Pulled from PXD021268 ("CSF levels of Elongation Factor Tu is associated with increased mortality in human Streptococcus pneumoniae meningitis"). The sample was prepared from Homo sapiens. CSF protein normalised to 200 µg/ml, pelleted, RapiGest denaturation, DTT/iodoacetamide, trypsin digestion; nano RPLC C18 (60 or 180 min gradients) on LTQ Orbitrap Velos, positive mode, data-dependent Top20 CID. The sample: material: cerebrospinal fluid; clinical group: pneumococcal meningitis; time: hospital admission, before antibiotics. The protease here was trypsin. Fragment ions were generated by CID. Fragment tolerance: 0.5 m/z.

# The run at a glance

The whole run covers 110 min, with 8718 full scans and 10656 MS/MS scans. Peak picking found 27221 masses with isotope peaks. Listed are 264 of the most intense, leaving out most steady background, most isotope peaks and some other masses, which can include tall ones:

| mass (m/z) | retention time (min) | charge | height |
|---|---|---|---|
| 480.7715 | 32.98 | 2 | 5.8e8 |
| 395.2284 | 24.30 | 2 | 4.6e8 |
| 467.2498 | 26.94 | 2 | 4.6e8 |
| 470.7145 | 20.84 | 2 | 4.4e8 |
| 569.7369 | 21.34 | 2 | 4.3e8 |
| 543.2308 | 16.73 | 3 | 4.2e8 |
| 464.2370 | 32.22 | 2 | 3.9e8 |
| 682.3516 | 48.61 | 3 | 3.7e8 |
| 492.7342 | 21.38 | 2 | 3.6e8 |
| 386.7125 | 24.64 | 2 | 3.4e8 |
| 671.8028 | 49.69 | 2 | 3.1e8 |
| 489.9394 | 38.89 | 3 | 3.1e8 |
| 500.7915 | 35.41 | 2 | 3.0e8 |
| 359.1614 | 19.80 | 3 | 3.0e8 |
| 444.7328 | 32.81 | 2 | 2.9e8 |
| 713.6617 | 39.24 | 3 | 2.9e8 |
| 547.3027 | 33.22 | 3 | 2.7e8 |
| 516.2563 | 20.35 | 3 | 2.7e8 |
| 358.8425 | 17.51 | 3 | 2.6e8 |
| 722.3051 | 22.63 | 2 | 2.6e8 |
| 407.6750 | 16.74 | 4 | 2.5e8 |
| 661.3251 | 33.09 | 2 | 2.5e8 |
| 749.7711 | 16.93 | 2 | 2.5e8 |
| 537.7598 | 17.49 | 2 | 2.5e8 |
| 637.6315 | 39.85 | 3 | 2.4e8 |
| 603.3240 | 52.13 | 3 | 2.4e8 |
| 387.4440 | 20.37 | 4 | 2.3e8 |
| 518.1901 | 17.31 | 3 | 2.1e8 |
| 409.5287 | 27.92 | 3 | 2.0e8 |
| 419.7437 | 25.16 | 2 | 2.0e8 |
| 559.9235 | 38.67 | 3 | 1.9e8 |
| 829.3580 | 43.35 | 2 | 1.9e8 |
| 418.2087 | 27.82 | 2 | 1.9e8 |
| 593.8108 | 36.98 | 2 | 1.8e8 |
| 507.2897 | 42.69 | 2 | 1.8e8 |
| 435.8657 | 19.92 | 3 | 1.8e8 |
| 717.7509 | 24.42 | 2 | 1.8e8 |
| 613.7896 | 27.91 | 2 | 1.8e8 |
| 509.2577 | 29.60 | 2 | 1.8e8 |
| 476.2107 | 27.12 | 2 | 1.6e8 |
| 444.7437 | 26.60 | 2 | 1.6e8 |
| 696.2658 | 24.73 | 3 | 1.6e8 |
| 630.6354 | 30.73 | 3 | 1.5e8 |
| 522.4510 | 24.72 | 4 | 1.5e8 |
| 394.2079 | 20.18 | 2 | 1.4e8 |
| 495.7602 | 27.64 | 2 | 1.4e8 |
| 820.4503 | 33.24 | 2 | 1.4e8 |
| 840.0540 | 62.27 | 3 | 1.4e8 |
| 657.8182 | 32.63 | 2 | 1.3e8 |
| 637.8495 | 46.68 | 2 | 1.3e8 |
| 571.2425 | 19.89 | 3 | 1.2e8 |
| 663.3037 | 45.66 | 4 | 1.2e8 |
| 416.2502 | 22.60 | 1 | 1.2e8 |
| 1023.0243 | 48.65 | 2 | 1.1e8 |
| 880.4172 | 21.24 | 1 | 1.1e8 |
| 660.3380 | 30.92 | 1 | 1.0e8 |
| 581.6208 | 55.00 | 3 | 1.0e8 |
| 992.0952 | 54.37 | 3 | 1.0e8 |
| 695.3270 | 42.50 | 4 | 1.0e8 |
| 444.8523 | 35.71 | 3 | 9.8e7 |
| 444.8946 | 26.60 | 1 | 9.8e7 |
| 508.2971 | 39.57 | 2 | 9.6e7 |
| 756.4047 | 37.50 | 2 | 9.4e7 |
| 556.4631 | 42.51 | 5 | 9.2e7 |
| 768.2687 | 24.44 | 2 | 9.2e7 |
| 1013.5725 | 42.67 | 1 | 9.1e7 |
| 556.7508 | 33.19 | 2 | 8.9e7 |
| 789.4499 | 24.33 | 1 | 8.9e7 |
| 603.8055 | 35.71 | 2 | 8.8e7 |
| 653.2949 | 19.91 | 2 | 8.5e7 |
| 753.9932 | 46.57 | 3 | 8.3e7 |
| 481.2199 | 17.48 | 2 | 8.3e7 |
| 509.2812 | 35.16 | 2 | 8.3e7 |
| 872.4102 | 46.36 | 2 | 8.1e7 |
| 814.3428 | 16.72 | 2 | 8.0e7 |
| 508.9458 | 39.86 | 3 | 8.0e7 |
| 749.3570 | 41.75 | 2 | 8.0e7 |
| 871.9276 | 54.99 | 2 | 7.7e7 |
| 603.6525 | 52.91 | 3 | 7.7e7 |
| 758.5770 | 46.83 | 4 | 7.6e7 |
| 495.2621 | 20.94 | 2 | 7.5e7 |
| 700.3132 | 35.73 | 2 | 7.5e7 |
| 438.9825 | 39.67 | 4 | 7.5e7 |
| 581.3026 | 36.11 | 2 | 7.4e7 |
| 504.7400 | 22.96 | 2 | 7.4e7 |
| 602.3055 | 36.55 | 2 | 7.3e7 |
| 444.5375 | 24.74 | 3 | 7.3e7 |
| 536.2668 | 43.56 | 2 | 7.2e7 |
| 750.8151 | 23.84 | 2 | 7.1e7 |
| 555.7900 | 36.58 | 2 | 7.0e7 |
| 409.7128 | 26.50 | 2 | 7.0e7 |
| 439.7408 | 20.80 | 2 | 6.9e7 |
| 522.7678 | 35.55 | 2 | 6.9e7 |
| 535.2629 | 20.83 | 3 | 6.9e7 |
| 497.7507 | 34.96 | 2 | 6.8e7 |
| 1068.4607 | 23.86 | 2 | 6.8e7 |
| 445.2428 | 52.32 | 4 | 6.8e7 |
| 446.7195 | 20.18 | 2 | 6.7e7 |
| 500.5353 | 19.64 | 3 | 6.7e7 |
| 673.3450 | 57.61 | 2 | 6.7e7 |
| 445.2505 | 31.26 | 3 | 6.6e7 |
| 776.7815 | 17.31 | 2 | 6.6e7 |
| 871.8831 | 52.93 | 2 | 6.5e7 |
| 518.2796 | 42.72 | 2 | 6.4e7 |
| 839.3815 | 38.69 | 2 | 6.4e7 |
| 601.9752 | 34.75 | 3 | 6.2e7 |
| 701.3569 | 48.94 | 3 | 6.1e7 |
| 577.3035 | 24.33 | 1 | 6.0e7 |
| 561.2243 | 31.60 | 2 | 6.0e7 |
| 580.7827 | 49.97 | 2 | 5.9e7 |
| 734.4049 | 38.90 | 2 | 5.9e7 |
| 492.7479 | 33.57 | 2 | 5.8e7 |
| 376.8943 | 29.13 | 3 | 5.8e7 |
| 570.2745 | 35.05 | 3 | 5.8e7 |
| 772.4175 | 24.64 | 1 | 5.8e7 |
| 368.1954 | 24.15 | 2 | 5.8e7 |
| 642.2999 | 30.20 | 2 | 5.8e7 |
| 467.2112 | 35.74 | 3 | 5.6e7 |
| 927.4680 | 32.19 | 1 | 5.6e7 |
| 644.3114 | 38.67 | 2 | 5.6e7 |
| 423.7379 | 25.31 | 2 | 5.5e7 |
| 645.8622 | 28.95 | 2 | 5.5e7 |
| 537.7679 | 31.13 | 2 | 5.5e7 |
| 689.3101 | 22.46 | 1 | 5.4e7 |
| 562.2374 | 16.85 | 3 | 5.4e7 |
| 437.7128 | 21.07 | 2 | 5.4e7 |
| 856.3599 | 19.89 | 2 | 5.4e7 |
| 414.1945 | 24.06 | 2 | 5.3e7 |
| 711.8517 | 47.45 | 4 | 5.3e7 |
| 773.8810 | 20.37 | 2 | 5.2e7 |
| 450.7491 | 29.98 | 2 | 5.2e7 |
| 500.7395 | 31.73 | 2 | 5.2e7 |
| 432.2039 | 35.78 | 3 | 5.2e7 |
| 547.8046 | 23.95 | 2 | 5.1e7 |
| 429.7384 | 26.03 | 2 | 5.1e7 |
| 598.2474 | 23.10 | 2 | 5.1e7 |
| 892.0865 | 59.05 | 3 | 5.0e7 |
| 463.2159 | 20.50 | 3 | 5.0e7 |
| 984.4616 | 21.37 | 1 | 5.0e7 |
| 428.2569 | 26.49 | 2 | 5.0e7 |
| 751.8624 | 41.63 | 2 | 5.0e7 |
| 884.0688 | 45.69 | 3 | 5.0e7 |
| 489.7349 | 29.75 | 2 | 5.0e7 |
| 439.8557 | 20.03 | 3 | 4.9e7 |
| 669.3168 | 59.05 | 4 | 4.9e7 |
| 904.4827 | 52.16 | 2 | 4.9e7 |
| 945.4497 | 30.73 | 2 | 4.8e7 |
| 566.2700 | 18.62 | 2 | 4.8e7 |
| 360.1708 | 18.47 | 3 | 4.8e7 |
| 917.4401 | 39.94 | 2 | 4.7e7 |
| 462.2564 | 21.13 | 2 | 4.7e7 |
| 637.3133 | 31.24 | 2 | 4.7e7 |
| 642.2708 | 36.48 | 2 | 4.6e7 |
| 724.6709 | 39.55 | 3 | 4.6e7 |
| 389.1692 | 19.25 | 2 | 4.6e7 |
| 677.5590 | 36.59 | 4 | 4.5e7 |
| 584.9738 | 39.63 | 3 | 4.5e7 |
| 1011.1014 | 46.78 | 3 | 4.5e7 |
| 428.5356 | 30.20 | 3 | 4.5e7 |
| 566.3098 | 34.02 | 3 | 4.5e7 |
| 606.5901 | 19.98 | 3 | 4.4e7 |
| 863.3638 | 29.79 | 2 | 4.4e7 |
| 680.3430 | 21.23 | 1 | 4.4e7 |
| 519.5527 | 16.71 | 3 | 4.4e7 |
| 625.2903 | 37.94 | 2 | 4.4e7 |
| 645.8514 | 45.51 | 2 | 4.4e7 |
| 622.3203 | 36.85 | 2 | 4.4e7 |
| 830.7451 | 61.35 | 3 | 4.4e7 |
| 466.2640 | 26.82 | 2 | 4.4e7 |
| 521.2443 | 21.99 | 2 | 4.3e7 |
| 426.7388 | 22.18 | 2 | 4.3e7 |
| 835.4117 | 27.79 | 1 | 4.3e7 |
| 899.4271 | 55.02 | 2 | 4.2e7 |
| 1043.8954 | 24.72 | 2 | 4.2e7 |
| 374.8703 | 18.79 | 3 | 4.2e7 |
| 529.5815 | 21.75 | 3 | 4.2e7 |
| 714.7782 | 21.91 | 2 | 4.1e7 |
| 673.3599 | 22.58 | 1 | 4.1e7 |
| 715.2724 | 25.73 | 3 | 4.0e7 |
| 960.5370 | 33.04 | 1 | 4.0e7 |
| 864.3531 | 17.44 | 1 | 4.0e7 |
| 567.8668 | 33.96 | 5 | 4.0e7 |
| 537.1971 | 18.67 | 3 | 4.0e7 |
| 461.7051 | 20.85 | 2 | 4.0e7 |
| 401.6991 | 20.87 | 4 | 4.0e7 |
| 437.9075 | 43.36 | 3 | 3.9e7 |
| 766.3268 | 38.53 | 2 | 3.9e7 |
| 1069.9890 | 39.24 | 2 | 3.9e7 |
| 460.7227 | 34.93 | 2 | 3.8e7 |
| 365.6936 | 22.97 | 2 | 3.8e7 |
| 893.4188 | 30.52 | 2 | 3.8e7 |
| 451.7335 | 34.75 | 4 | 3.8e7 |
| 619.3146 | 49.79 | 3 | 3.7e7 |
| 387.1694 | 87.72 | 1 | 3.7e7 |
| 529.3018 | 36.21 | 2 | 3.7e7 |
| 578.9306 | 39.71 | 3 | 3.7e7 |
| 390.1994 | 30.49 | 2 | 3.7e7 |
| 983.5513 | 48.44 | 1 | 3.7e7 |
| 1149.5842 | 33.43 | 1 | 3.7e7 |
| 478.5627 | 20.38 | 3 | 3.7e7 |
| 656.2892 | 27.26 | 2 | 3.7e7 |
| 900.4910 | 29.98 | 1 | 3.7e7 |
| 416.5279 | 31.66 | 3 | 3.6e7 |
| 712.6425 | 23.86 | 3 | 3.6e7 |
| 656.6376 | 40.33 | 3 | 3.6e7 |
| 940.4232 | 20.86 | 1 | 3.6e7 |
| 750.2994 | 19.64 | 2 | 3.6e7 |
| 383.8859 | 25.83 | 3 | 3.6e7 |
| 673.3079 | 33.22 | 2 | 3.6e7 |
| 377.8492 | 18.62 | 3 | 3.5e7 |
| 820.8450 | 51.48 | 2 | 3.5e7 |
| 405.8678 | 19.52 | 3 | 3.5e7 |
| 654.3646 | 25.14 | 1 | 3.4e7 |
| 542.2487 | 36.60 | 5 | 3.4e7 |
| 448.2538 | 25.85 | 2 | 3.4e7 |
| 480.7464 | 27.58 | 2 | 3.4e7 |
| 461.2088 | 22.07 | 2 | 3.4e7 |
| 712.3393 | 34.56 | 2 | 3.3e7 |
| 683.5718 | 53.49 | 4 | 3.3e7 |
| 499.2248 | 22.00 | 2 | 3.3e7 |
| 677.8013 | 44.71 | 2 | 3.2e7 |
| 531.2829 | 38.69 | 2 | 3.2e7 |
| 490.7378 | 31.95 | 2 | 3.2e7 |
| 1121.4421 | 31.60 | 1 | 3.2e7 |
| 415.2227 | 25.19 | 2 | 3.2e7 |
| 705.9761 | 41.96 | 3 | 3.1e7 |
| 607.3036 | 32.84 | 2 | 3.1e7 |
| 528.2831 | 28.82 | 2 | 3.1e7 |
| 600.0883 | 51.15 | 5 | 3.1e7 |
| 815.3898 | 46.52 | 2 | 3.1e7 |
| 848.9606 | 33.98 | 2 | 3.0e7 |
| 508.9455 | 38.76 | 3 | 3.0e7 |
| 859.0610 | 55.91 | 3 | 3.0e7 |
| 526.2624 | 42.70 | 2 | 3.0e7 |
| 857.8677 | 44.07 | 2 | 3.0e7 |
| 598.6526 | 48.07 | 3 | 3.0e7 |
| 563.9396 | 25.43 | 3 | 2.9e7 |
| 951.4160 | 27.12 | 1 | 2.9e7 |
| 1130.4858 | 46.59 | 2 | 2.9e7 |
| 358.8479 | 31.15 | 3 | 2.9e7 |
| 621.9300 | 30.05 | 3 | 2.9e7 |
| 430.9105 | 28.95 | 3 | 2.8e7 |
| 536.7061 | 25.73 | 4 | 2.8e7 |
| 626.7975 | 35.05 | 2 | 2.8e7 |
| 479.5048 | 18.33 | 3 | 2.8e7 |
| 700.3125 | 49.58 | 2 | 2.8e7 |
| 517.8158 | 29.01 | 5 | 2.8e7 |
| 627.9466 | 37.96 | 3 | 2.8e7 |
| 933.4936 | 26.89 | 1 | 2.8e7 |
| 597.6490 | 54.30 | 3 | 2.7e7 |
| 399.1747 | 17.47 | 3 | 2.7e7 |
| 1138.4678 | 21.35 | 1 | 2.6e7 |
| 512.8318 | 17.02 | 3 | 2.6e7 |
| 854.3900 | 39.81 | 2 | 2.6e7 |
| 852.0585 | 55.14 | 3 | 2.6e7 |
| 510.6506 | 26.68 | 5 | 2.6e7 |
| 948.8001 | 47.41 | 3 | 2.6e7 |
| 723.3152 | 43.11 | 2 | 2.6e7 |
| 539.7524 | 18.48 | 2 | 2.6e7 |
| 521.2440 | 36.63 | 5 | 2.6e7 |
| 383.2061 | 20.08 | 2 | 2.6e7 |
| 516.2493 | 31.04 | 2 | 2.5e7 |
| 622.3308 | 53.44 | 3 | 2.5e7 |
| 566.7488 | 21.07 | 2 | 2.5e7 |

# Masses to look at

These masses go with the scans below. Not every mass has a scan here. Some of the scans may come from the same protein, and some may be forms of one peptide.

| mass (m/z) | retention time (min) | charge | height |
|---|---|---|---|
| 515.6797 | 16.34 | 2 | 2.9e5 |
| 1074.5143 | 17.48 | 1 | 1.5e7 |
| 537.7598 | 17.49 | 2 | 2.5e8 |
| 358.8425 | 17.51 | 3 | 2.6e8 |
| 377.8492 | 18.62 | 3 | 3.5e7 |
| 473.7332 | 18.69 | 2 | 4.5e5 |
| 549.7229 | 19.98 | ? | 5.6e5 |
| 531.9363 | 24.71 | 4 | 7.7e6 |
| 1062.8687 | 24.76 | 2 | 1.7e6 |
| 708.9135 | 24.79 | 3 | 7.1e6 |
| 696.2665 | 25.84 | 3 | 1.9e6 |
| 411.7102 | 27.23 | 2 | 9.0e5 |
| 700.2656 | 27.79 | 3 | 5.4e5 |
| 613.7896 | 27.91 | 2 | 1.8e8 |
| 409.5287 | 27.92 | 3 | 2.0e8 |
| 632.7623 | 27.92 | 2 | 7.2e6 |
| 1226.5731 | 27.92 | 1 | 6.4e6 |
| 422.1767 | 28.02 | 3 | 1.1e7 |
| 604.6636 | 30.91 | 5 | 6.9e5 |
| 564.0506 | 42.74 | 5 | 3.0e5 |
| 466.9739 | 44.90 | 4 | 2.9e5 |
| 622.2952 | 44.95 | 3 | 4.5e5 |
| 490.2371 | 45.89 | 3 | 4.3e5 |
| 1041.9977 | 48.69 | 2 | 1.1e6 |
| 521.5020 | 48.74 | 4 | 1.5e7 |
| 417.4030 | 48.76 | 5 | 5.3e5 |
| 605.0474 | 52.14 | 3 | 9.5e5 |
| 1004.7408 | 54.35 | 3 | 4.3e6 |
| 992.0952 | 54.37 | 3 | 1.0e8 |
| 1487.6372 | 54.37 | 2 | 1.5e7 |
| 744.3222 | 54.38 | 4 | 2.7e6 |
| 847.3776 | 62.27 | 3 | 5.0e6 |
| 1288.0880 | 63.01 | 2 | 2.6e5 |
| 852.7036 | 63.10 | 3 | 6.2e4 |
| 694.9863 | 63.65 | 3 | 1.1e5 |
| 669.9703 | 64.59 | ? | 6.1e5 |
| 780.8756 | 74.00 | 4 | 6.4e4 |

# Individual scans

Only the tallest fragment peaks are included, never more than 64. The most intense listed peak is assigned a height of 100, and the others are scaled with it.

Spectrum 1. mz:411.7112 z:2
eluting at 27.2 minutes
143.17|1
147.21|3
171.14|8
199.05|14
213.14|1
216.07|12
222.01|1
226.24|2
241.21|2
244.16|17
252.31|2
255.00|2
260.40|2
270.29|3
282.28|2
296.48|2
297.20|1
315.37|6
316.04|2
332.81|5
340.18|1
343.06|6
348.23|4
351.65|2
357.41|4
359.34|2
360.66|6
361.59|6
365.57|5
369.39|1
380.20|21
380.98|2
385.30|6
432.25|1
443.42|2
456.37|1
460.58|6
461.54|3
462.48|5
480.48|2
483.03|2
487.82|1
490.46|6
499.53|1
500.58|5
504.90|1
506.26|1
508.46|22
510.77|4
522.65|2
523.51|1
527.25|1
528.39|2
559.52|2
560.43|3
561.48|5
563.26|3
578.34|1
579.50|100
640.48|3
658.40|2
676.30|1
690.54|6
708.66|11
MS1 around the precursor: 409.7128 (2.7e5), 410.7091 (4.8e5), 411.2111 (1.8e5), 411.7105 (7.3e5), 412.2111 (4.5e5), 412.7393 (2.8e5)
Top hit: [Carbamidomethyl]-GEAFTLK
Confidence: moderate
Lower-ranked matches: GE[Carbamidomethyl]AFTLK (very low)
Source protein: Alpha-2-macroglobulin (A2M, P01023)
Assigned peaks under the best match: y1 (147.21), y2 (260.40), y4 (508.46), y5 (579.50), y6 (708.66), b2 (244.16), b3 (315.37), b4 (462.48), y4-H2O (490.46), y5-H2O (561.48), y6-H2O (690.54), a2 (216.07)

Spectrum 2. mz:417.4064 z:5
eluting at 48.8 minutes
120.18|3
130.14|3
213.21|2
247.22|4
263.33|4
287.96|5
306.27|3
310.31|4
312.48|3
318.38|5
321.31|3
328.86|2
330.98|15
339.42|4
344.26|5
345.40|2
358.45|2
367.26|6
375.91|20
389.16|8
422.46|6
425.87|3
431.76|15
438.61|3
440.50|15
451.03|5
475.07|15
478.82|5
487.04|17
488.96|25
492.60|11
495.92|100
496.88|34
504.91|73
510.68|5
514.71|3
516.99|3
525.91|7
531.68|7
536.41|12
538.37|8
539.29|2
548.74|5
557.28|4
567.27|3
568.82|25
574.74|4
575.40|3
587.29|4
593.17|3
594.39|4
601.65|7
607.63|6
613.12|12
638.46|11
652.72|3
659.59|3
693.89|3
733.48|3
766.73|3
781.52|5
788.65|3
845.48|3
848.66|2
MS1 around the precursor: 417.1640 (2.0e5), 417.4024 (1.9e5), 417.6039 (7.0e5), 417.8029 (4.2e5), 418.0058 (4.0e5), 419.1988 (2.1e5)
Top hit: VFDEFKPLVEEPQNLIK plus a potassium ion in place of a proton (+37.956 Da), site not determined
Confidence: high
Lower-ranked matches: none
Source protein: Albumin (ALB, P02768)
Assigned peaks: y4 (487.04), y7²⁺ (440.50), y8²⁺ (504.91), y15³⁺ (613.12), b2 (247.22), b5 (638.46), b8²⁺ (488.96), y8-H2O²⁺ (495.92), y14-H2O³⁺ (568.82), imm(F) (120.18)

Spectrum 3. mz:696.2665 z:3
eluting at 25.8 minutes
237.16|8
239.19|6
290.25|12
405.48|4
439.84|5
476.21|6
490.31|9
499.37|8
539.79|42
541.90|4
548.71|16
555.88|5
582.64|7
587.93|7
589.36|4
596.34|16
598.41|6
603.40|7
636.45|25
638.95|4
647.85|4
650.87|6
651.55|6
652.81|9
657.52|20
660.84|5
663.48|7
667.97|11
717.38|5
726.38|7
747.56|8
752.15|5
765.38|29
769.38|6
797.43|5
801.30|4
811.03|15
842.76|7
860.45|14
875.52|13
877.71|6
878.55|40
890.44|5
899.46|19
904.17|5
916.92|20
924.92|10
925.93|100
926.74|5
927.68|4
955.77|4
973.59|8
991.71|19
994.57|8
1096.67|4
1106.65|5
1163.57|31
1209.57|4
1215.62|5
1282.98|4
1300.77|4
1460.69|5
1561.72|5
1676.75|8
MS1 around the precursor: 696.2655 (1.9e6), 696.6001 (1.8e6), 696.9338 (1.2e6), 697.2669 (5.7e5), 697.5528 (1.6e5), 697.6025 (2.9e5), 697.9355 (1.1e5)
Top hit: VHTEC[Carbamidomethyl]C[Carbamidomethyl]HGDLLEC[Carbamidomethyl]ADDR
Confidence: very high
Lower-ranked matches: none
Source protein: Albumin (ALB, P02768)
Assigned peaks: y2 (290.25), y4 (476.21), y5 (636.45), y6 (765.38), y7 (878.55), y7²⁺ (439.84), y8 (991.71), y9 (1106.65), y10 (1163.57), y10²⁺ (582.64), y11 (1300.77), y11²⁺ (650.87), y12 (1460.69), y13²⁺ (811.03), y14²⁺ (875.52), y15²⁺ (925.93), y16²⁺ (994.57), y16³⁺ (663.48), b2 (237.16), b9 (1096.67), b9²⁺ (548.71), b10 (1209.57), b12²⁺ (726.38), b15²⁺ (899.46), y7-H2O (860.45), y8-H2O (973.59), y15-H2O²⁺ (916.92), y16-H2O³⁺ (657.52), b6-H2O (769.38), b9-H2O²⁺ (539.79), b10-H2O²⁺ (596.34), b11-H2O²⁺ (652.81), b12-H2O²⁺ (717.38), b13-H2O²⁺ (797.43), b15-H2O²⁺ (890.44)

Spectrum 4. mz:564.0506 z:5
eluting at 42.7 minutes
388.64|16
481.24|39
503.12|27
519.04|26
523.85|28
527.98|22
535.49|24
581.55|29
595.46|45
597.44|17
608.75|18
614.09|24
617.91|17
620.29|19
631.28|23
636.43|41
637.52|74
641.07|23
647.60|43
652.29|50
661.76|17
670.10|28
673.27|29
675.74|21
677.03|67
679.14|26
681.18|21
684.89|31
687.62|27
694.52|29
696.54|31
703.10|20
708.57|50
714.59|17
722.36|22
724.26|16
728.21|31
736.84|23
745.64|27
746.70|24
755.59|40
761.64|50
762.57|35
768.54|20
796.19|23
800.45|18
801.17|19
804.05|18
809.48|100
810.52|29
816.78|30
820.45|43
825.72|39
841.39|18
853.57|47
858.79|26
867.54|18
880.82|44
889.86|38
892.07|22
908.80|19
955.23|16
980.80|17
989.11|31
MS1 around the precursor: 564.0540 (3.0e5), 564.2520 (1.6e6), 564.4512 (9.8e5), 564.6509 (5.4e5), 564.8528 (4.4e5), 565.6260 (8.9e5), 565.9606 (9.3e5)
Top hit: LVRPEVDVMC[Carbamidomethyl]TAFHDNEETFLKK with a calcium ion in place of two protons (+37.947 Da); the site is not settled
Confidence: high
Lower-ranked matches: none
Source protein: Albumin (ALB, P02768)
Assigned peaks: y4 (535.49), y5 (636.43), y9²⁺ (581.55), y14²⁺ (889.86), y15²⁺ (955.23), y17³⁺ (708.57), b5 (595.46), b6 (694.52), b17³⁺ (684.89), b19³⁺ (761.64), b7 or y13²⁺ (809.48)

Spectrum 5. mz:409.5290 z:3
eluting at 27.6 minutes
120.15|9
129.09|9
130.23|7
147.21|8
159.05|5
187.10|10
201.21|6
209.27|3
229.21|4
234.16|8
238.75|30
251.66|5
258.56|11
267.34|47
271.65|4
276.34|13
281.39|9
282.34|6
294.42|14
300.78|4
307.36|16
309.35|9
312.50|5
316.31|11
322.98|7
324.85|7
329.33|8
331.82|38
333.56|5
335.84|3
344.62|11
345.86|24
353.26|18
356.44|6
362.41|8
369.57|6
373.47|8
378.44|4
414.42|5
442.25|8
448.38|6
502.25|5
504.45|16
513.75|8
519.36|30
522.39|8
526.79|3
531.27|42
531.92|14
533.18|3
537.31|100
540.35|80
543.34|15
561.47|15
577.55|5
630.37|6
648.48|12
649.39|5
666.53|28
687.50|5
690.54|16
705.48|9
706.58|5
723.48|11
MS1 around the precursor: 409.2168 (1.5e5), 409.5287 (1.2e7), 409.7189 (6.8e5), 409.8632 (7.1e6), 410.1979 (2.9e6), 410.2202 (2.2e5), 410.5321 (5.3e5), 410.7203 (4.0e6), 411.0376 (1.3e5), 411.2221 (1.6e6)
Top hit: FKDLGEENFK
Confidence: very high
Lower-ranked matches: none
Source protein: Albumin (ALB, P02768)
Assigned peaks: y1 (147.21), y2 (294.42), y4 (537.31), y5 (666.53), y6 (723.48), y6²⁺ (362.41), y9²⁺ (540.35), b2 (276.34), b4 (504.45), b5 (561.47), b5²⁺ (281.39), b6 (690.54), b6²⁺ (345.86), y4-H2O (519.36), y5-H2O (648.48), y6-H2O (705.48), imm(F) (120.15), y6-H2O+i (706.58)

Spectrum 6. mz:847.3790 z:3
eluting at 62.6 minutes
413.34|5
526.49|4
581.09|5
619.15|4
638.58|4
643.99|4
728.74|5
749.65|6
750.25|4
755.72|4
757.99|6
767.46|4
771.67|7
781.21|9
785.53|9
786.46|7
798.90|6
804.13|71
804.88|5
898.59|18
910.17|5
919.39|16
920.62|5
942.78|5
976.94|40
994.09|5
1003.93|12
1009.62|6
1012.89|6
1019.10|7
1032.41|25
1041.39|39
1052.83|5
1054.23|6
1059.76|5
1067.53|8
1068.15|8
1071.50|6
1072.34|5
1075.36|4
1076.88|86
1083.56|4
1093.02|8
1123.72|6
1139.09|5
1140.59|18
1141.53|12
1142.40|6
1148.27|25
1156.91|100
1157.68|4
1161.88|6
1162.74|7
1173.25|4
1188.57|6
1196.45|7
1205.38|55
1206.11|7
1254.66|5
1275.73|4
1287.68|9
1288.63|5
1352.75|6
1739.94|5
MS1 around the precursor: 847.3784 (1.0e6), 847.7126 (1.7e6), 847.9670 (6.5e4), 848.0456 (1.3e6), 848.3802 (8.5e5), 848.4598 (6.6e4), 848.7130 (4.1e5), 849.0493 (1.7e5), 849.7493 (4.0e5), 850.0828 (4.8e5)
Top hit: LDC[Carbamidomethyl]RHENTSSSPIQYEFSLTR
Confidence: low
Lower-ranked matches: none
Source protein: Thy-1 membrane glycoprotein (THY1, P04216), if the peptide is right
Assigned peaks: y13²⁺ (757.99), y19²⁺ (1156.91), b11 (1287.68), y7-NH3 (898.59), y18²⁺ or b18²⁺ (1076.88), b11+i (1288.63)

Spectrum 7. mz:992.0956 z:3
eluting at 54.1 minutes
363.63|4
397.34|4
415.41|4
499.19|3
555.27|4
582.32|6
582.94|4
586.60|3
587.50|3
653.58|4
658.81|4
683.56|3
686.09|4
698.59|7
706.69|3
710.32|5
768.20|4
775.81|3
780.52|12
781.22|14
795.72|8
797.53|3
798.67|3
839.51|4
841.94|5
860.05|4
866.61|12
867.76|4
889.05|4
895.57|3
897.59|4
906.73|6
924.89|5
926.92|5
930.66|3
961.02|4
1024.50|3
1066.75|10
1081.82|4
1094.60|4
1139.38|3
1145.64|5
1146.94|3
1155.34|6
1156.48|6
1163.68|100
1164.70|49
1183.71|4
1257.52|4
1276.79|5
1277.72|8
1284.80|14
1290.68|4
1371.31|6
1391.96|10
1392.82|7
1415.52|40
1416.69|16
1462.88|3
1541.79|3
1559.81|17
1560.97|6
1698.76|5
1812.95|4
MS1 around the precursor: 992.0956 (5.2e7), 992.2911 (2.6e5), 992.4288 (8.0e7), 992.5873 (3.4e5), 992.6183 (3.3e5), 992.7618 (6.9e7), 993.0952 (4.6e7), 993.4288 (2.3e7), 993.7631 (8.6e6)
Top hit: SHC[Carbamidomethyl]IAEVENDEMPADLPSLAADFVESK
Confidence: very high
Lower-ranked matches: none
Source protein: Albumin (ALB, P02768)
Assigned peaks: y7 (795.72), y8 (866.61), y10 (1066.75), y11 (1163.68), y12 (1276.79), y13 (1391.96), y14 (1462.88), y15 (1559.81), y15²⁺ (780.52), y21²⁺ (1139.38), b6 (698.59), b7 (797.53), b11 (1284.80), b15 (1698.76), b16²⁺ (906.73), b22²⁺ (1183.71), b23²⁺ (1257.52), b25²⁺ (1371.31), y8+i (867.76), y11+i (1164.70), y13+i (1392.82), y15+i (1560.97)

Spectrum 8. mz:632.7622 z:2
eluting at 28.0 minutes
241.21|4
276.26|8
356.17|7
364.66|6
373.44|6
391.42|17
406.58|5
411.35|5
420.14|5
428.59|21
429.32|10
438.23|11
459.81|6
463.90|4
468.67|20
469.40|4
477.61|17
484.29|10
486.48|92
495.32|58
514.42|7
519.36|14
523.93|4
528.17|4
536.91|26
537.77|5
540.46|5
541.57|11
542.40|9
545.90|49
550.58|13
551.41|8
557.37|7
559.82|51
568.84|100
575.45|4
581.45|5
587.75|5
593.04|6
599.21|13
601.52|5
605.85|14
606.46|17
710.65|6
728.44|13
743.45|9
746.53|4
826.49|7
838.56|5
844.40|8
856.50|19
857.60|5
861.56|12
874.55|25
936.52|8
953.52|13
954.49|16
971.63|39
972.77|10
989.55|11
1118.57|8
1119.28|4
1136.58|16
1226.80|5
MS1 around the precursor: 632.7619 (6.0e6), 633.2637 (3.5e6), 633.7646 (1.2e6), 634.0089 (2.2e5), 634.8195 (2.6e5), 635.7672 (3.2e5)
Compared with scan 5, this peptide measures about 37.94 Da heavier. The peaks in common include scan 5's b2. Moved by the same mass: that scan's b5 to 599.21, b6 to 728.44.
Top hit: FKDLGEENFK with a calcium ion in place of two protons (+37.947 Da); the site is not settled
Confidence: high
Lower-ranked matches: none
Source protein: Albumin (ALB, P02768)
Assigned peaks: y8 (989.55), y8²⁺ (495.32), b2 (276.26), b3 (429.32), b5 (599.21), b6 (728.44), b8 (971.63), b9 (1118.57), y3-NH3 (391.42), y4-H2O (519.36), b3-H2O (411.35), b5-H2O (581.45), b8-H2O (953.52), b8-NH3 (954.49), a4 (514.42), b8²⁺ or y8-H2O²⁺ (486.48), b8+i (972.77)

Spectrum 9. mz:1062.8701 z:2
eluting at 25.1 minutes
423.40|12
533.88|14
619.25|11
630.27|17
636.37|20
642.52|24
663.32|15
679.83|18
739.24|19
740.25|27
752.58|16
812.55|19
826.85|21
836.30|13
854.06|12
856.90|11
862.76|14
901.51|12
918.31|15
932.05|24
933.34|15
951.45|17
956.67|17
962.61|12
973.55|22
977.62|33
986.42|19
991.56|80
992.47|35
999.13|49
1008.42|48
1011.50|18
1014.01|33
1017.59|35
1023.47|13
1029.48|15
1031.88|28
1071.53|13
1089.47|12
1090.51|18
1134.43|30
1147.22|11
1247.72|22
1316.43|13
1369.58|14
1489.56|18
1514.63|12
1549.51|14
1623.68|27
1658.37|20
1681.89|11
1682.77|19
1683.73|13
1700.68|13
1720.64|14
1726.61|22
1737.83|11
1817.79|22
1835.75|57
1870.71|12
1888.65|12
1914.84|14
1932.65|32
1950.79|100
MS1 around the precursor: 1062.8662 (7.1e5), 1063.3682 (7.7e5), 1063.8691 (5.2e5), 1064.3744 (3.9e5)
Compared with scan 3, the neutral mass is about 37.95 Da heavier. The peaks in common include that scan's y5 and y8. Moved by the same mass: that scan's b9 to 1134.43.
Top hit: VHTEC[Carbamidomethyl]C[Carbamidomethyl]HGDLLEC[Carbamidomethyl]ADDR with a calcium ion in place of two protons (+37.947 Da); the site is not settled
Confidence: high
Lower-ranked matches: none
Source protein: Albumin (ALB, P02768)
Assigned peaks: y5 (636.37), y8 (991.56), y15 (1888.65), b9 (1134.43), b12 (1489.56), b14 (1720.64), b15 (1835.75), b16 (1950.79), y5-NH3 (619.25), y8-H2O (973.55), y15-H2O (1870.71), b15-H2O (1817.79), y8+i (992.47)

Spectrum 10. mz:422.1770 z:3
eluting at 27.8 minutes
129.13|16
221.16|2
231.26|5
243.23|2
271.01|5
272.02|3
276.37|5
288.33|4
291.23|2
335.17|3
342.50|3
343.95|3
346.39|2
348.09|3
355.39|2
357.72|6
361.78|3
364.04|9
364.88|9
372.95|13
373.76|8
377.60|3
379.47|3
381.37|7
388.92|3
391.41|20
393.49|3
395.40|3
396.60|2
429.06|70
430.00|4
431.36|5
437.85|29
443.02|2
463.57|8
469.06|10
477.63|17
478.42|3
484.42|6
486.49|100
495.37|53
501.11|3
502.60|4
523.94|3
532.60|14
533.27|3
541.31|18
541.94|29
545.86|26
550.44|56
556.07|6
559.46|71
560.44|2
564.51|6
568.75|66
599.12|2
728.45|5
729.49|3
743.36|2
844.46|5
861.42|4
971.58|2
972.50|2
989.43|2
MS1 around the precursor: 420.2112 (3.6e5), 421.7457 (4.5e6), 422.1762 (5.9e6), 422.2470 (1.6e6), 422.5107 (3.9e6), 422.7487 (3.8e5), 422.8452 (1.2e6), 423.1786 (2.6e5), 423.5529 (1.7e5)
The same neutral mass as scan 8, at another charge and at about the same time. Recurring here: scan 8's b5, b6, y8 and y8²⁺.
Top hit: FKDLGEENFK and a calcium ion in place of two protons (+37.947 Da), position not fixed by the fragments
Confidence: high
Lower-ranked matches: none
Source protein: Albumin (ALB, P02768)
Assigned peaks: y8 (989.43), y8²⁺ (495.37), y9²⁺ (559.46), b5 (599.12), b6 (728.45), b6²⁺ (364.88), b8²⁺ (486.49), y1-H2O (129.13), b3 or b7²⁺ (429.06), b8-H2O²⁺ or b8-NH3²⁺ (477.63), b6+i (729.49)

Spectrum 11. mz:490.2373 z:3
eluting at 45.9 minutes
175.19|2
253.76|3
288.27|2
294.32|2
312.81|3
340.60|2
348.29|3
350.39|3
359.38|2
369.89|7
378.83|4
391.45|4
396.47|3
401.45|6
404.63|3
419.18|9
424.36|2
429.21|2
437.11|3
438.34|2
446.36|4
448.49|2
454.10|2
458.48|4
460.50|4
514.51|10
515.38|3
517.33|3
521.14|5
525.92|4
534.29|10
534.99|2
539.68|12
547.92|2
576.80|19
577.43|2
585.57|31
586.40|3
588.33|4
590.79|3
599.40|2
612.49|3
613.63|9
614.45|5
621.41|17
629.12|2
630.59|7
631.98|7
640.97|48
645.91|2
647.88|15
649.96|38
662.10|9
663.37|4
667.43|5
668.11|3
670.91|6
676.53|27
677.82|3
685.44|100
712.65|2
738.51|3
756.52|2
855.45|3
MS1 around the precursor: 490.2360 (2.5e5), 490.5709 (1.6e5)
Top hit: VAEGTQVLELPFK plus a calcium ion in place of two protons (+37.947 Da), site not determined
Confidence: high
Lower-ranked matches: none
Source protein: Antithrombin-III (SERPINC1, P01008)
Assigned peaks: y2 (294.32), y10²⁺ (585.57), y11²⁺ (649.96), b10²⁺ (539.68), b12²⁺ (662.10), y11-H2O²⁺ (640.97), y12-H2O²⁺ (676.53), y12²⁺ or b7 (685.44)

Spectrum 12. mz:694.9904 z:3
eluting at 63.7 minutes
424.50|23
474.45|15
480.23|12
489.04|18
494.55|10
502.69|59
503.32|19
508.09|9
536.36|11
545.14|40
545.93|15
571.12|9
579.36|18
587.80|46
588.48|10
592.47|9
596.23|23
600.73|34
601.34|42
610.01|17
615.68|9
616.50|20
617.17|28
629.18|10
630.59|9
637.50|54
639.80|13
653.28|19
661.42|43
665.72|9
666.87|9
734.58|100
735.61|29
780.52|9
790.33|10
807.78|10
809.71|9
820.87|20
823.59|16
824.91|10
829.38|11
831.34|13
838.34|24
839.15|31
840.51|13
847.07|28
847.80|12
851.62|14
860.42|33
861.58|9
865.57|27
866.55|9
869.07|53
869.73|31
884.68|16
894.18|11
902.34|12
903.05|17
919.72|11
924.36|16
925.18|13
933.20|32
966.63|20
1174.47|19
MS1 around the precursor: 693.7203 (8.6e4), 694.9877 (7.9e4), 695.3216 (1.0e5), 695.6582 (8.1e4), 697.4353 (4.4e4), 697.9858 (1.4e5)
Top hit: AFQPFFVELTMPYSVIR and a calcium ion in place of two protons (+37.947 Da), position not fixed by the fragments
Confidence: high
Lower-ranked matches: none
Source protein: Alpha-2-macroglobulin (A2M, P01023) (or a close relative)
Assigned peaks: y4 (474.45), y5 (637.50), y6 (734.58), y7 (865.57), y8 (966.63), y13²⁺ (820.87), y14²⁺ (869.07), y15²⁺ (933.20), b8²⁺ (502.69), b10²⁺ (610.01), y6+i (735.61), y7+i (866.55)

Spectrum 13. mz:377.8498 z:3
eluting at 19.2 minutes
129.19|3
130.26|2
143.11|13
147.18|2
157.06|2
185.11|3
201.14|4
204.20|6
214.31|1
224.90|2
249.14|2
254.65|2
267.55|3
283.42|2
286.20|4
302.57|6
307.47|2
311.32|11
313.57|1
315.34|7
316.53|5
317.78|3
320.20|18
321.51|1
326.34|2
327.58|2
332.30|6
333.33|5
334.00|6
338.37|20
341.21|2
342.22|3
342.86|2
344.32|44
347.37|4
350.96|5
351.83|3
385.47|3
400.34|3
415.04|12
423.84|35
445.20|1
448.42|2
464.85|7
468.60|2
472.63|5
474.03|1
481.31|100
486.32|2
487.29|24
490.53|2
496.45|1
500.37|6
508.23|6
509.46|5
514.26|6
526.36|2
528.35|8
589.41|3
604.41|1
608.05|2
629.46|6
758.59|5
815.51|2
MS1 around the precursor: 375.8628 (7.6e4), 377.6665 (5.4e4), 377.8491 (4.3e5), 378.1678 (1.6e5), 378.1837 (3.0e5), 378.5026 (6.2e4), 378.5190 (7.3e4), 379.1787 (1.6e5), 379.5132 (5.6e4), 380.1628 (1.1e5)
Top hit: [Carbamidomethyl]-LDELRDEGK
Confidence: moderate
Lower-ranked matches: none
Source protein: Albumin (ALB, P02768), if the peptide is right
Assigned peaks: y2 (204.20), y4 (448.42), y7²⁺ (423.84), y8²⁺ (481.31), b2 (286.20), b4 (528.35), b5²⁺ (342.86), b6²⁺ (400.34), b7²⁺ (464.85), y1-H2O (129.19), a1 (143.11), y7-H2O²⁺ or b3 (415.04)

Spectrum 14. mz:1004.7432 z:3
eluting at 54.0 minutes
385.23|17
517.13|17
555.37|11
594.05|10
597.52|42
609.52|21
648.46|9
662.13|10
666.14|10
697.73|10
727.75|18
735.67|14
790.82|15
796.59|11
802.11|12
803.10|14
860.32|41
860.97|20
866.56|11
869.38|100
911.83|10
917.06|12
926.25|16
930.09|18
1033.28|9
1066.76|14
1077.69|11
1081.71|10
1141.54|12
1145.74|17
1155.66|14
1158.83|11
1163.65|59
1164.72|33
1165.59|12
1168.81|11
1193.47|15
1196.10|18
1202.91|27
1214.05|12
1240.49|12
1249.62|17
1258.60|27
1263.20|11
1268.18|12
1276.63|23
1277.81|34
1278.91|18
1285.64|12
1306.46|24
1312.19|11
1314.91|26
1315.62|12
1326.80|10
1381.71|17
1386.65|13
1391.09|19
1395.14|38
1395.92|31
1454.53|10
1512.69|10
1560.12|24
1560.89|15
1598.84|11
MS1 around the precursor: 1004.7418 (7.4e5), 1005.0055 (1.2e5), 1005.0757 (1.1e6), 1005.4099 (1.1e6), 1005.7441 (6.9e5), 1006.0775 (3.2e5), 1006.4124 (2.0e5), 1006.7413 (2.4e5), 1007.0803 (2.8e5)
Top hit: SHC[Carbamidomethyl]IAEVENDEMPADLPSLAADFVESK with a calcium ion in place of two protons (+37.947 Da); the site is not settled
Confidence: low
Lower-ranked matches: none
Source protein: Albumin (ALB, P02768), if the peptide is right
Assigned peaks: y5 (609.52), y8 (866.56), y10 (1066.76), y11 (1163.65), y24²⁺ (1314.91), b3 (385.23), b10 (1193.47), b10²⁺ (597.52), b11²⁺ (662.13), b22²⁺ (1202.91), y11+i (1164.72)

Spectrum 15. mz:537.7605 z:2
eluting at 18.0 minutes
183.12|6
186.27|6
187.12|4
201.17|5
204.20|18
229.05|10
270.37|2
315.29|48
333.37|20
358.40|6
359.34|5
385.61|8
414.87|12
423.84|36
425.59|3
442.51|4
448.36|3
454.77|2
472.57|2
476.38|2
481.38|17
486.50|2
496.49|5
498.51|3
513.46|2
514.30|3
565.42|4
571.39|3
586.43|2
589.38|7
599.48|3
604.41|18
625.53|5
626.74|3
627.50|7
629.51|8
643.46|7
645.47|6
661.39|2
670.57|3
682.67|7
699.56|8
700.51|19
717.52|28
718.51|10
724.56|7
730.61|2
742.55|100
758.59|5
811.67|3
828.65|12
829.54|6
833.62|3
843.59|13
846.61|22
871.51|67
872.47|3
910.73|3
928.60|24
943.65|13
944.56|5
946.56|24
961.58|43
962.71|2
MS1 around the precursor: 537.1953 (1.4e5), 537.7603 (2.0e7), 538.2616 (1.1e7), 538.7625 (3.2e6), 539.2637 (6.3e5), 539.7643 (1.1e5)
Top hit: LDELRDEGK
Confidence: very high
Lower-ranked matches: none
Source protein: Albumin (ALB, P02768)
Assigned peaks: y2 (204.20), y3 (333.37), y4 (448.36), y5 (604.41), y6 (717.52), y7 (846.61), y7²⁺ (423.84), y8 (961.58), y8²⁺ (481.38), b3 (358.40), b5 (627.50), b6 (742.55), b7 (871.51), b8 (928.60), y2-H2O (186.27), y3-H2O (315.29), y5-H2O (586.43), y6-H2O (699.56), y6-NH3 (700.51), y7-H2O²⁺ (414.87), y8-H2O (943.65), b6-H2O (724.56), a2 (201.17), a5 (599.48), a7 (843.59), y6+i (718.51), b7+i (872.47), y8+i (962.71)

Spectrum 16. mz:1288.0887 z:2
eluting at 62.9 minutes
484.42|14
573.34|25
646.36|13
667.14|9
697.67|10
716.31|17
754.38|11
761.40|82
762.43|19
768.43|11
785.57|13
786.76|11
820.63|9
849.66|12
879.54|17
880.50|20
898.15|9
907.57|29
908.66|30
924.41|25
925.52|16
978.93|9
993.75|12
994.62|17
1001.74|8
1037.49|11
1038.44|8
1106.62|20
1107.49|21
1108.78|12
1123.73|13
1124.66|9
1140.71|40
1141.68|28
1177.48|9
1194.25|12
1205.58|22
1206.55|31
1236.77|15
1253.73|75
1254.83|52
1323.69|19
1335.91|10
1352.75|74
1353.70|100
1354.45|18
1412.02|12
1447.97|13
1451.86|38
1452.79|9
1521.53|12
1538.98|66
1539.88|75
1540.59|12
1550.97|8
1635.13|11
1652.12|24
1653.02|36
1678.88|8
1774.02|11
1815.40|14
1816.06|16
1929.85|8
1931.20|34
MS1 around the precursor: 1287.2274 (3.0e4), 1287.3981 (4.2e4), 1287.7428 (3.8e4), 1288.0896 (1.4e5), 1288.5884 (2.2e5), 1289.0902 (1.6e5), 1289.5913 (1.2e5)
Top hit: [Carbamidomethyl]-MPC[Carbamidomethyl]AEDYLSVVLNQLC[Carbamidomethyl]VLHEK
Confidence: low
Lower-ranked matches: M[Carbamidomethyl]PC[Carbamidomethyl]AEDYLSVVLNQLC[Carbamidomethyl]VLHEK (very low); MPC[Carbamidomethyl]AE[Carbamidomethyl]DYLSVVLNQLC[Carbamidomethyl]VLHEK (very low)
Source protein: Albumin (ALB, P02768), if the peptide is right
Assigned peaks under the best match: y6 (785.57), y9 (1140.71), y10 (1253.73), y11 (1352.75), y12 (1451.86), y13 (1538.98), y14 (1652.12), y20²⁺ (1194.25), b5 (646.36), b6 (761.40), b7 (924.41), b8 (1037.49), y6-NH3 (768.43), y7-H2O (880.50), y9-NH3 (1123.73), y10-NH3 (1236.77), b9-H2O (1106.62), b9-NH3 (1107.49), b10-H2O (1205.58), b6+i (762.43), b7+i (925.52), b8+i (1038.44), y9+i (1141.68), y10+i (1254.83), y12+i (1452.79), y13+i (1539.88)

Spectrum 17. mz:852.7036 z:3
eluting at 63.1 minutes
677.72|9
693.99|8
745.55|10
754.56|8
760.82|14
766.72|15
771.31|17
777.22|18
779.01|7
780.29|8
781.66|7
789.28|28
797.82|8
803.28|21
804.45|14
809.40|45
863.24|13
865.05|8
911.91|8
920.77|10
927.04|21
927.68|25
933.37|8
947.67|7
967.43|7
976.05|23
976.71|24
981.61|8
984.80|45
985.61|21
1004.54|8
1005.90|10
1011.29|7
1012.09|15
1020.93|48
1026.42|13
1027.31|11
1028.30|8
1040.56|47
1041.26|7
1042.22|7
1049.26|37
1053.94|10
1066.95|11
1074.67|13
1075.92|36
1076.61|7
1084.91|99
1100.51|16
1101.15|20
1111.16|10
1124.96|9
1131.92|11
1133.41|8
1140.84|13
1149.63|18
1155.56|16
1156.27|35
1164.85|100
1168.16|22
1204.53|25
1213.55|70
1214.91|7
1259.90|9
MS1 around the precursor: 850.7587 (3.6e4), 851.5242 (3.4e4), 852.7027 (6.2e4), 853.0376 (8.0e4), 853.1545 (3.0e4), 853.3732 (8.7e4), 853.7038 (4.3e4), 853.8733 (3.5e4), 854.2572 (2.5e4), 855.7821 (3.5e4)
Top hit: not identified

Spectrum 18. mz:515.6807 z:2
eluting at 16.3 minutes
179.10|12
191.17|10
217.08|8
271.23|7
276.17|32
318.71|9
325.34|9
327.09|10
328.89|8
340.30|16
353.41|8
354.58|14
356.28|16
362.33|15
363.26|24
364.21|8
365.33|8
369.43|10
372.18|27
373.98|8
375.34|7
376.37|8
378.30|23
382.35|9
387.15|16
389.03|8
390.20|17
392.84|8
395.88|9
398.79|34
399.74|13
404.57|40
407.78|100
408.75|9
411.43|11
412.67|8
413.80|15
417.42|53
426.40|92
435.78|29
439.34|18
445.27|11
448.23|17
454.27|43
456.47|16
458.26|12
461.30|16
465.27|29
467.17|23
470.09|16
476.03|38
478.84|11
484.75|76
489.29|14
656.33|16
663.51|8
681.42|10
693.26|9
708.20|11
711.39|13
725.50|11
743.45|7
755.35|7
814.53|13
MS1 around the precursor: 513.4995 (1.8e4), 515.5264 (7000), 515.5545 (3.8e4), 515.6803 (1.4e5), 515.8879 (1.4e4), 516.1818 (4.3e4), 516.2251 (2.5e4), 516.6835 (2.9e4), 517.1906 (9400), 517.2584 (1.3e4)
Top hit: TDASDVKPC[Carbamidomethyl], carrying a calcium ion in place of two protons (+37.947 Da) at an undetermined site
Confidence: high
Lower-ranked matches: none
Source protein: Beta-2-glycoprotein 1 (APOH, P02749)
Assigned peaks: y1 (179.10), y2 (276.17), y5 (656.33), y5²⁺ (328.89), y6 (743.45), y7 (814.53), y7²⁺ (407.78), y8²⁺ (465.27), b2 (217.08), b4 (375.34), b7 (755.35), b3-NH3 (271.23)

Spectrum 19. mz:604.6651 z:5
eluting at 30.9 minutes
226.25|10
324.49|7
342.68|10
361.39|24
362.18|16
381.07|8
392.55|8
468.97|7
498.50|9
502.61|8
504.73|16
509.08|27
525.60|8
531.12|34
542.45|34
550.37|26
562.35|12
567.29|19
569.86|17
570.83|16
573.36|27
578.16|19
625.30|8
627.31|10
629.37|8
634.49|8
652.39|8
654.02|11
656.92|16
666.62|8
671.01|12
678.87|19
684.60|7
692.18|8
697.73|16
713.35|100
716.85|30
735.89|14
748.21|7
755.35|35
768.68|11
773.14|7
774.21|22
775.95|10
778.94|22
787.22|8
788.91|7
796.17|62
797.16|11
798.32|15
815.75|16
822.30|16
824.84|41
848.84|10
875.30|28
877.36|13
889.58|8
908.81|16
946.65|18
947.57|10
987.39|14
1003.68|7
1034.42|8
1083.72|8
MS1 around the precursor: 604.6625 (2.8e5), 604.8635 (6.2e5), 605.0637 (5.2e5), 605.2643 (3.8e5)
Top hit: LPEC[Carbamidomethyl]EADDGC[Carbamidomethyl]PKPPE[Carbamidomethyl]IAHGYVEHSVR
Confidence: very low
Lower-ranked matches: LPEC[Carbamidomethyl]EADD[Carbamidomethyl]GC[Carbamidomethyl]PKPPEIAHGYVEHSVR (very low); LPEC[Carbamidomethyl]EADDGC[Carbamidomethyl]PKPPEIAH[Carbamidomethyl]GYVEHSVR (very low)
Source protein: Haptoglobin (HP, P00738), if the peptide is right
Assigned peaks under the best match: y3 (361.39), y4 (498.50), y5 (627.31), y7 (889.58), y8 (946.65), y9 (1083.72), y9²⁺ (542.45), y10²⁺ (578.16), y11²⁺ (634.49), y13²⁺ (775.95), y14²⁺ (824.84), y14³⁺ (550.37), y16³⁺ (625.30), y18³⁺ (697.73), b5 (629.37), b9 (987.39), b15²⁺ (877.36), y8+i (947.57)

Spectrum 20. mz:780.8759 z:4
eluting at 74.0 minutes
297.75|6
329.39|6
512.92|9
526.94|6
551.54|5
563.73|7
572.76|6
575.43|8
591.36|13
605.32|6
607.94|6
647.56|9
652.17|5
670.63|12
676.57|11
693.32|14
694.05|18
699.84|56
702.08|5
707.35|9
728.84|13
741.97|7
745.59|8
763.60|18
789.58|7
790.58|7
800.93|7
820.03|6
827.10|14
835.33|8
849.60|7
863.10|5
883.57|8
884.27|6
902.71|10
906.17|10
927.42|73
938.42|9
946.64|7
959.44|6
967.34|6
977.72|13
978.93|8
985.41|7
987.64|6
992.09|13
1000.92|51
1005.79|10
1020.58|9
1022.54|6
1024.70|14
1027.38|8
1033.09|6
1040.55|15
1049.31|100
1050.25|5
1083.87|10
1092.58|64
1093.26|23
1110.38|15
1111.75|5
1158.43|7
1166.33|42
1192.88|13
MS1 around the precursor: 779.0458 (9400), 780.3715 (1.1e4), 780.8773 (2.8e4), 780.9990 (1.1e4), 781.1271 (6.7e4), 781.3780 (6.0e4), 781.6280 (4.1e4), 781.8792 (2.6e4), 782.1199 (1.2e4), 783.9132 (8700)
Top hit: none found

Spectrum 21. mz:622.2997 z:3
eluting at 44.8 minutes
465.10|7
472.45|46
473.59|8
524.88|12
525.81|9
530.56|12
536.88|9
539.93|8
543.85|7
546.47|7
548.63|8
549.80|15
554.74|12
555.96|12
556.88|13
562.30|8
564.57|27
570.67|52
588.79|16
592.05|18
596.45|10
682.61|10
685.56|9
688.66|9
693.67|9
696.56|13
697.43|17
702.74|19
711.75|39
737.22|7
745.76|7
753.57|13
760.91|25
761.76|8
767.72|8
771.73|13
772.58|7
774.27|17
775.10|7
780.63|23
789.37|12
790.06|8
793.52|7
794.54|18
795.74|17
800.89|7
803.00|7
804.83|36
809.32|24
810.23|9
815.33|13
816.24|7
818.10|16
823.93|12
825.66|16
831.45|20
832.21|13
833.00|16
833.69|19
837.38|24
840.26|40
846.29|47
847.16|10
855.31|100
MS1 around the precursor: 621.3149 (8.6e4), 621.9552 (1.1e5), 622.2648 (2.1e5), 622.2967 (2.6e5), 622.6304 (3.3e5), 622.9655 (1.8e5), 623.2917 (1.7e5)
Top hit: GVTSVSQIFHSPDLAIR + a potassium ion in place of a proton (+37.956 Da) (site open)
Confidence: high
Lower-ranked matches: none
Source protein: Plasma protease C1 inhibitor (SERPING1, P05155)
Assigned peaks: y4 (472.45), y7 (809.32), y12²⁺ (711.75), y13²⁺ (760.91), y14²⁺ (804.83), y15²⁺ (855.31), y15³⁺ (570.67), b13²⁺ (697.43), b15²⁺ (789.37), b16²⁺ (846.29), y4+i (473.59), y7+i (810.23)

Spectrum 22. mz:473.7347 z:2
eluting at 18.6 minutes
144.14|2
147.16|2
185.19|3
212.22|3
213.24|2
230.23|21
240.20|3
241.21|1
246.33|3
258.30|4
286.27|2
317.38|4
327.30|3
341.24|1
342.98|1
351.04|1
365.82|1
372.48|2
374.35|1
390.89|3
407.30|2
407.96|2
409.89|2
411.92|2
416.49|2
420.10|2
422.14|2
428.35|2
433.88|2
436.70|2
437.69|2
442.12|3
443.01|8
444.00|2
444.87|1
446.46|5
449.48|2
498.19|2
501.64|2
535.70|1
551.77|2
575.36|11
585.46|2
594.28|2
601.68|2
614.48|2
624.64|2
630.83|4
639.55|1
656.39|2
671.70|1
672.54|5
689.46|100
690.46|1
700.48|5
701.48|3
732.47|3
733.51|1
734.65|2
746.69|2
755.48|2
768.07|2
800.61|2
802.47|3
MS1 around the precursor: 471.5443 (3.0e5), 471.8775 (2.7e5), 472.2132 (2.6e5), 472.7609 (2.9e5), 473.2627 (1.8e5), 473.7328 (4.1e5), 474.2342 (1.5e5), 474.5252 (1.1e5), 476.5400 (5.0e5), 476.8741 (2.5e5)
Top hit: [Carbamidomethyl]-SLNEEAVK
Confidence: moderate
Lower-ranked matches: none
Source protein: Alpha-2-macroglobulin (A2M, P01023), if the peptide is right
Assigned peaks: y1 (147.16), y2 (246.33), y3 (317.38), y4 (446.46), y5 (575.36), y6 (689.46), y7 (802.47), b2 (258.30), b6 (701.48), b7 (800.61), y4-H2O (428.35), y6-NH3 (672.54), b2-H2O (240.20), a2 (230.23), y6+i (690.46)

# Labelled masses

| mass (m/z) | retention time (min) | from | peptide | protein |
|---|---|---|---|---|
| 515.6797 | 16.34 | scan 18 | TDASDVKPC[Carbamidomethyl] + a calcium ion in place of two protons (+37.947 Da) (site open) | APOH |
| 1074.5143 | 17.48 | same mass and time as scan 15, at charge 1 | LDELRDEGK | ALB |
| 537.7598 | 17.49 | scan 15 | LDELRDEGK | ALB |
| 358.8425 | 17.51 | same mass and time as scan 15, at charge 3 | LDELRDEGK | ALB |
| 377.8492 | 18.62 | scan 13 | [Carbamidomethyl]-LDELRDEGK (uncertain) | ALB, if the peptide is right |
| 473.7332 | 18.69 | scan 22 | [Carbamidomethyl]-SLNEEAVK (uncertain) | A2M, if the peptide is right |
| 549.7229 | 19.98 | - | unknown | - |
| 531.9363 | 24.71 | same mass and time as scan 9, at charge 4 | VHTEC[Carbamidomethyl]C[Carbamidomethyl]HGDLLEC[Carbamidomethyl]ADDR with a calcium ion in place of two protons (+37.947 Da); the site is not settled | ALB |
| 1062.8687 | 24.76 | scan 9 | VHTEC[Carbamidomethyl]C[Carbamidomethyl]HGDLLEC[Carbamidomethyl]ADDR and a calcium ion in place of two protons (+37.947 Da), position not fixed by the fragments | ALB |
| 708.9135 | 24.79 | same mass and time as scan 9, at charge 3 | VHTEC[Carbamidomethyl]C[Carbamidomethyl]HGDLLEC[Carbamidomethyl]ADDR plus a calcium ion in place of two protons (+37.947 Da), site not determined | ALB |
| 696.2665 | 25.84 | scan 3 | VHTEC[Carbamidomethyl]C[Carbamidomethyl]HGDLLEC[Carbamidomethyl]ADDR | ALB |
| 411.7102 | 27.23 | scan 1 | [Carbamidomethyl]-GEAFTLK (site uncertain) | A2M |
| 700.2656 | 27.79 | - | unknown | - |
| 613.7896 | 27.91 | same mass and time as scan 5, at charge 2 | FKDLGEENFK | ALB |
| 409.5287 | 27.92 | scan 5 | FKDLGEENFK | ALB |
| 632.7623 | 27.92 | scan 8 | FKDLGEENFK, carrying a calcium ion in place of two protons (+37.947 Da) at an undetermined site | ALB |
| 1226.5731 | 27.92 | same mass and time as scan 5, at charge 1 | FKDLGEENFK | ALB |
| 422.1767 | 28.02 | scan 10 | FKDLGEENFK plus a calcium ion in place of two protons (+37.947 Da), site not determined | ALB |
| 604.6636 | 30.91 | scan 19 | LPEC[Carbamidomethyl]EADDGC[Carbamidomethyl]PKPPE[Carbamidomethyl]IAHGYVEHSVR (only a guess) | HP, if the peptide is right |
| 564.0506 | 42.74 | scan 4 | LVRPEVDVMC[Carbamidomethyl]TAFHDNEETFLKK with a calcium ion in place of two protons (+37.947 Da); the site is not settled | ALB |
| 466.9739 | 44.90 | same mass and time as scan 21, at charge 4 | GVTSVSQIFHSPDLAIR plus a potassium ion in place of a proton (+37.956 Da), site not determined | SERPING1 |
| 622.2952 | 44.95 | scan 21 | GVTSVSQIFHSPDLAIR with a potassium ion in place of a proton (+37.956 Da) (unlocalised) | SERPING1 |
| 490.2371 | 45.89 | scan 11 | VAEGTQVLELPFK with a calcium ion in place of two protons (+37.947 Da); the site is not settled | SERPINC1 |
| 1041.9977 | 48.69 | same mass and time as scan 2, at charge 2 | VFDEFKPLVEEPQNLIK with a potassium ion in place of a proton (+37.956 Da); the site is not settled | ALB |
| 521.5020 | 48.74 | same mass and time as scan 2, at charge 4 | VFDEFKPLVEEPQNLIK plus a potassium ion in place of a proton (+37.956 Da), site not determined | ALB |
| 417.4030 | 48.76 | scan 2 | VFDEFKPLVEEPQNLIK + a potassium ion in place of a proton (+37.956 Da) (site open) | ALB |
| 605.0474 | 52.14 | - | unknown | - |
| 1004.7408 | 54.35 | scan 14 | SHC[Carbamidomethyl]IAEVENDEMPADLPSLAADFVESK, carrying a calcium ion in place of two protons (+37.947 Da) at an undetermined site (only a guess) | ALB, if the peptide is right |
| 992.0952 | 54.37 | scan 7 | SHC[Carbamidomethyl]IAEVENDEMPADLPSLAADFVESK | ALB |
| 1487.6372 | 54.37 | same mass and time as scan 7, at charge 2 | SHC[Carbamidomethyl]IAEVENDEMPADLPSLAADFVESK | ALB |
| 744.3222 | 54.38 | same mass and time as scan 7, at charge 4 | SHC[Carbamidomethyl]IAEVENDEMPADLPSLAADFVESK | ALB |
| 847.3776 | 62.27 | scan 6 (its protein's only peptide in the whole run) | LDC[Carbamidomethyl]RHENTSSSPIQYEFSLTR (uncertain) | THY1, if the peptide is right (rests on one peptide) |
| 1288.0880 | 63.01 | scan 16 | [Carbamidomethyl]-MPC[Carbamidomethyl]AEDYLSVVLNQLC[Carbamidomethyl]VLHEK (only a guess) | ALB, if the peptide is right |
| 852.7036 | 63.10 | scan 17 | unknown | - |
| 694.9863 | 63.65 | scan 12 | AFQPFFVELTMPYSVIR and a calcium ion in place of two protons (+37.947 Da), position not fixed by the fragments | A2M (or a close relative) |
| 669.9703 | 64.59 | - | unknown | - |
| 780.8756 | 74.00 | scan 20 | unknown | - |

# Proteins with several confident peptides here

- Scans 1 and 12: 2 peptides of Alpha-2-macroglobulin (A2M, P01023). These scans cover residues 788-811 of its 1474 residues. 1 of the peptides could also come from a close relative. Scan 22 may belong here too.
- Scans 2, 3, 4, 5, 7, 8, 9, 10 and 15: 6 peptides of Albumin (ALB, P02768). These scans cover residues 35-44, 139-161, 206-214, 265-281, 311-337 and 397-413 of its 609 residues. Scans 13, 14 and 16 may belong here too.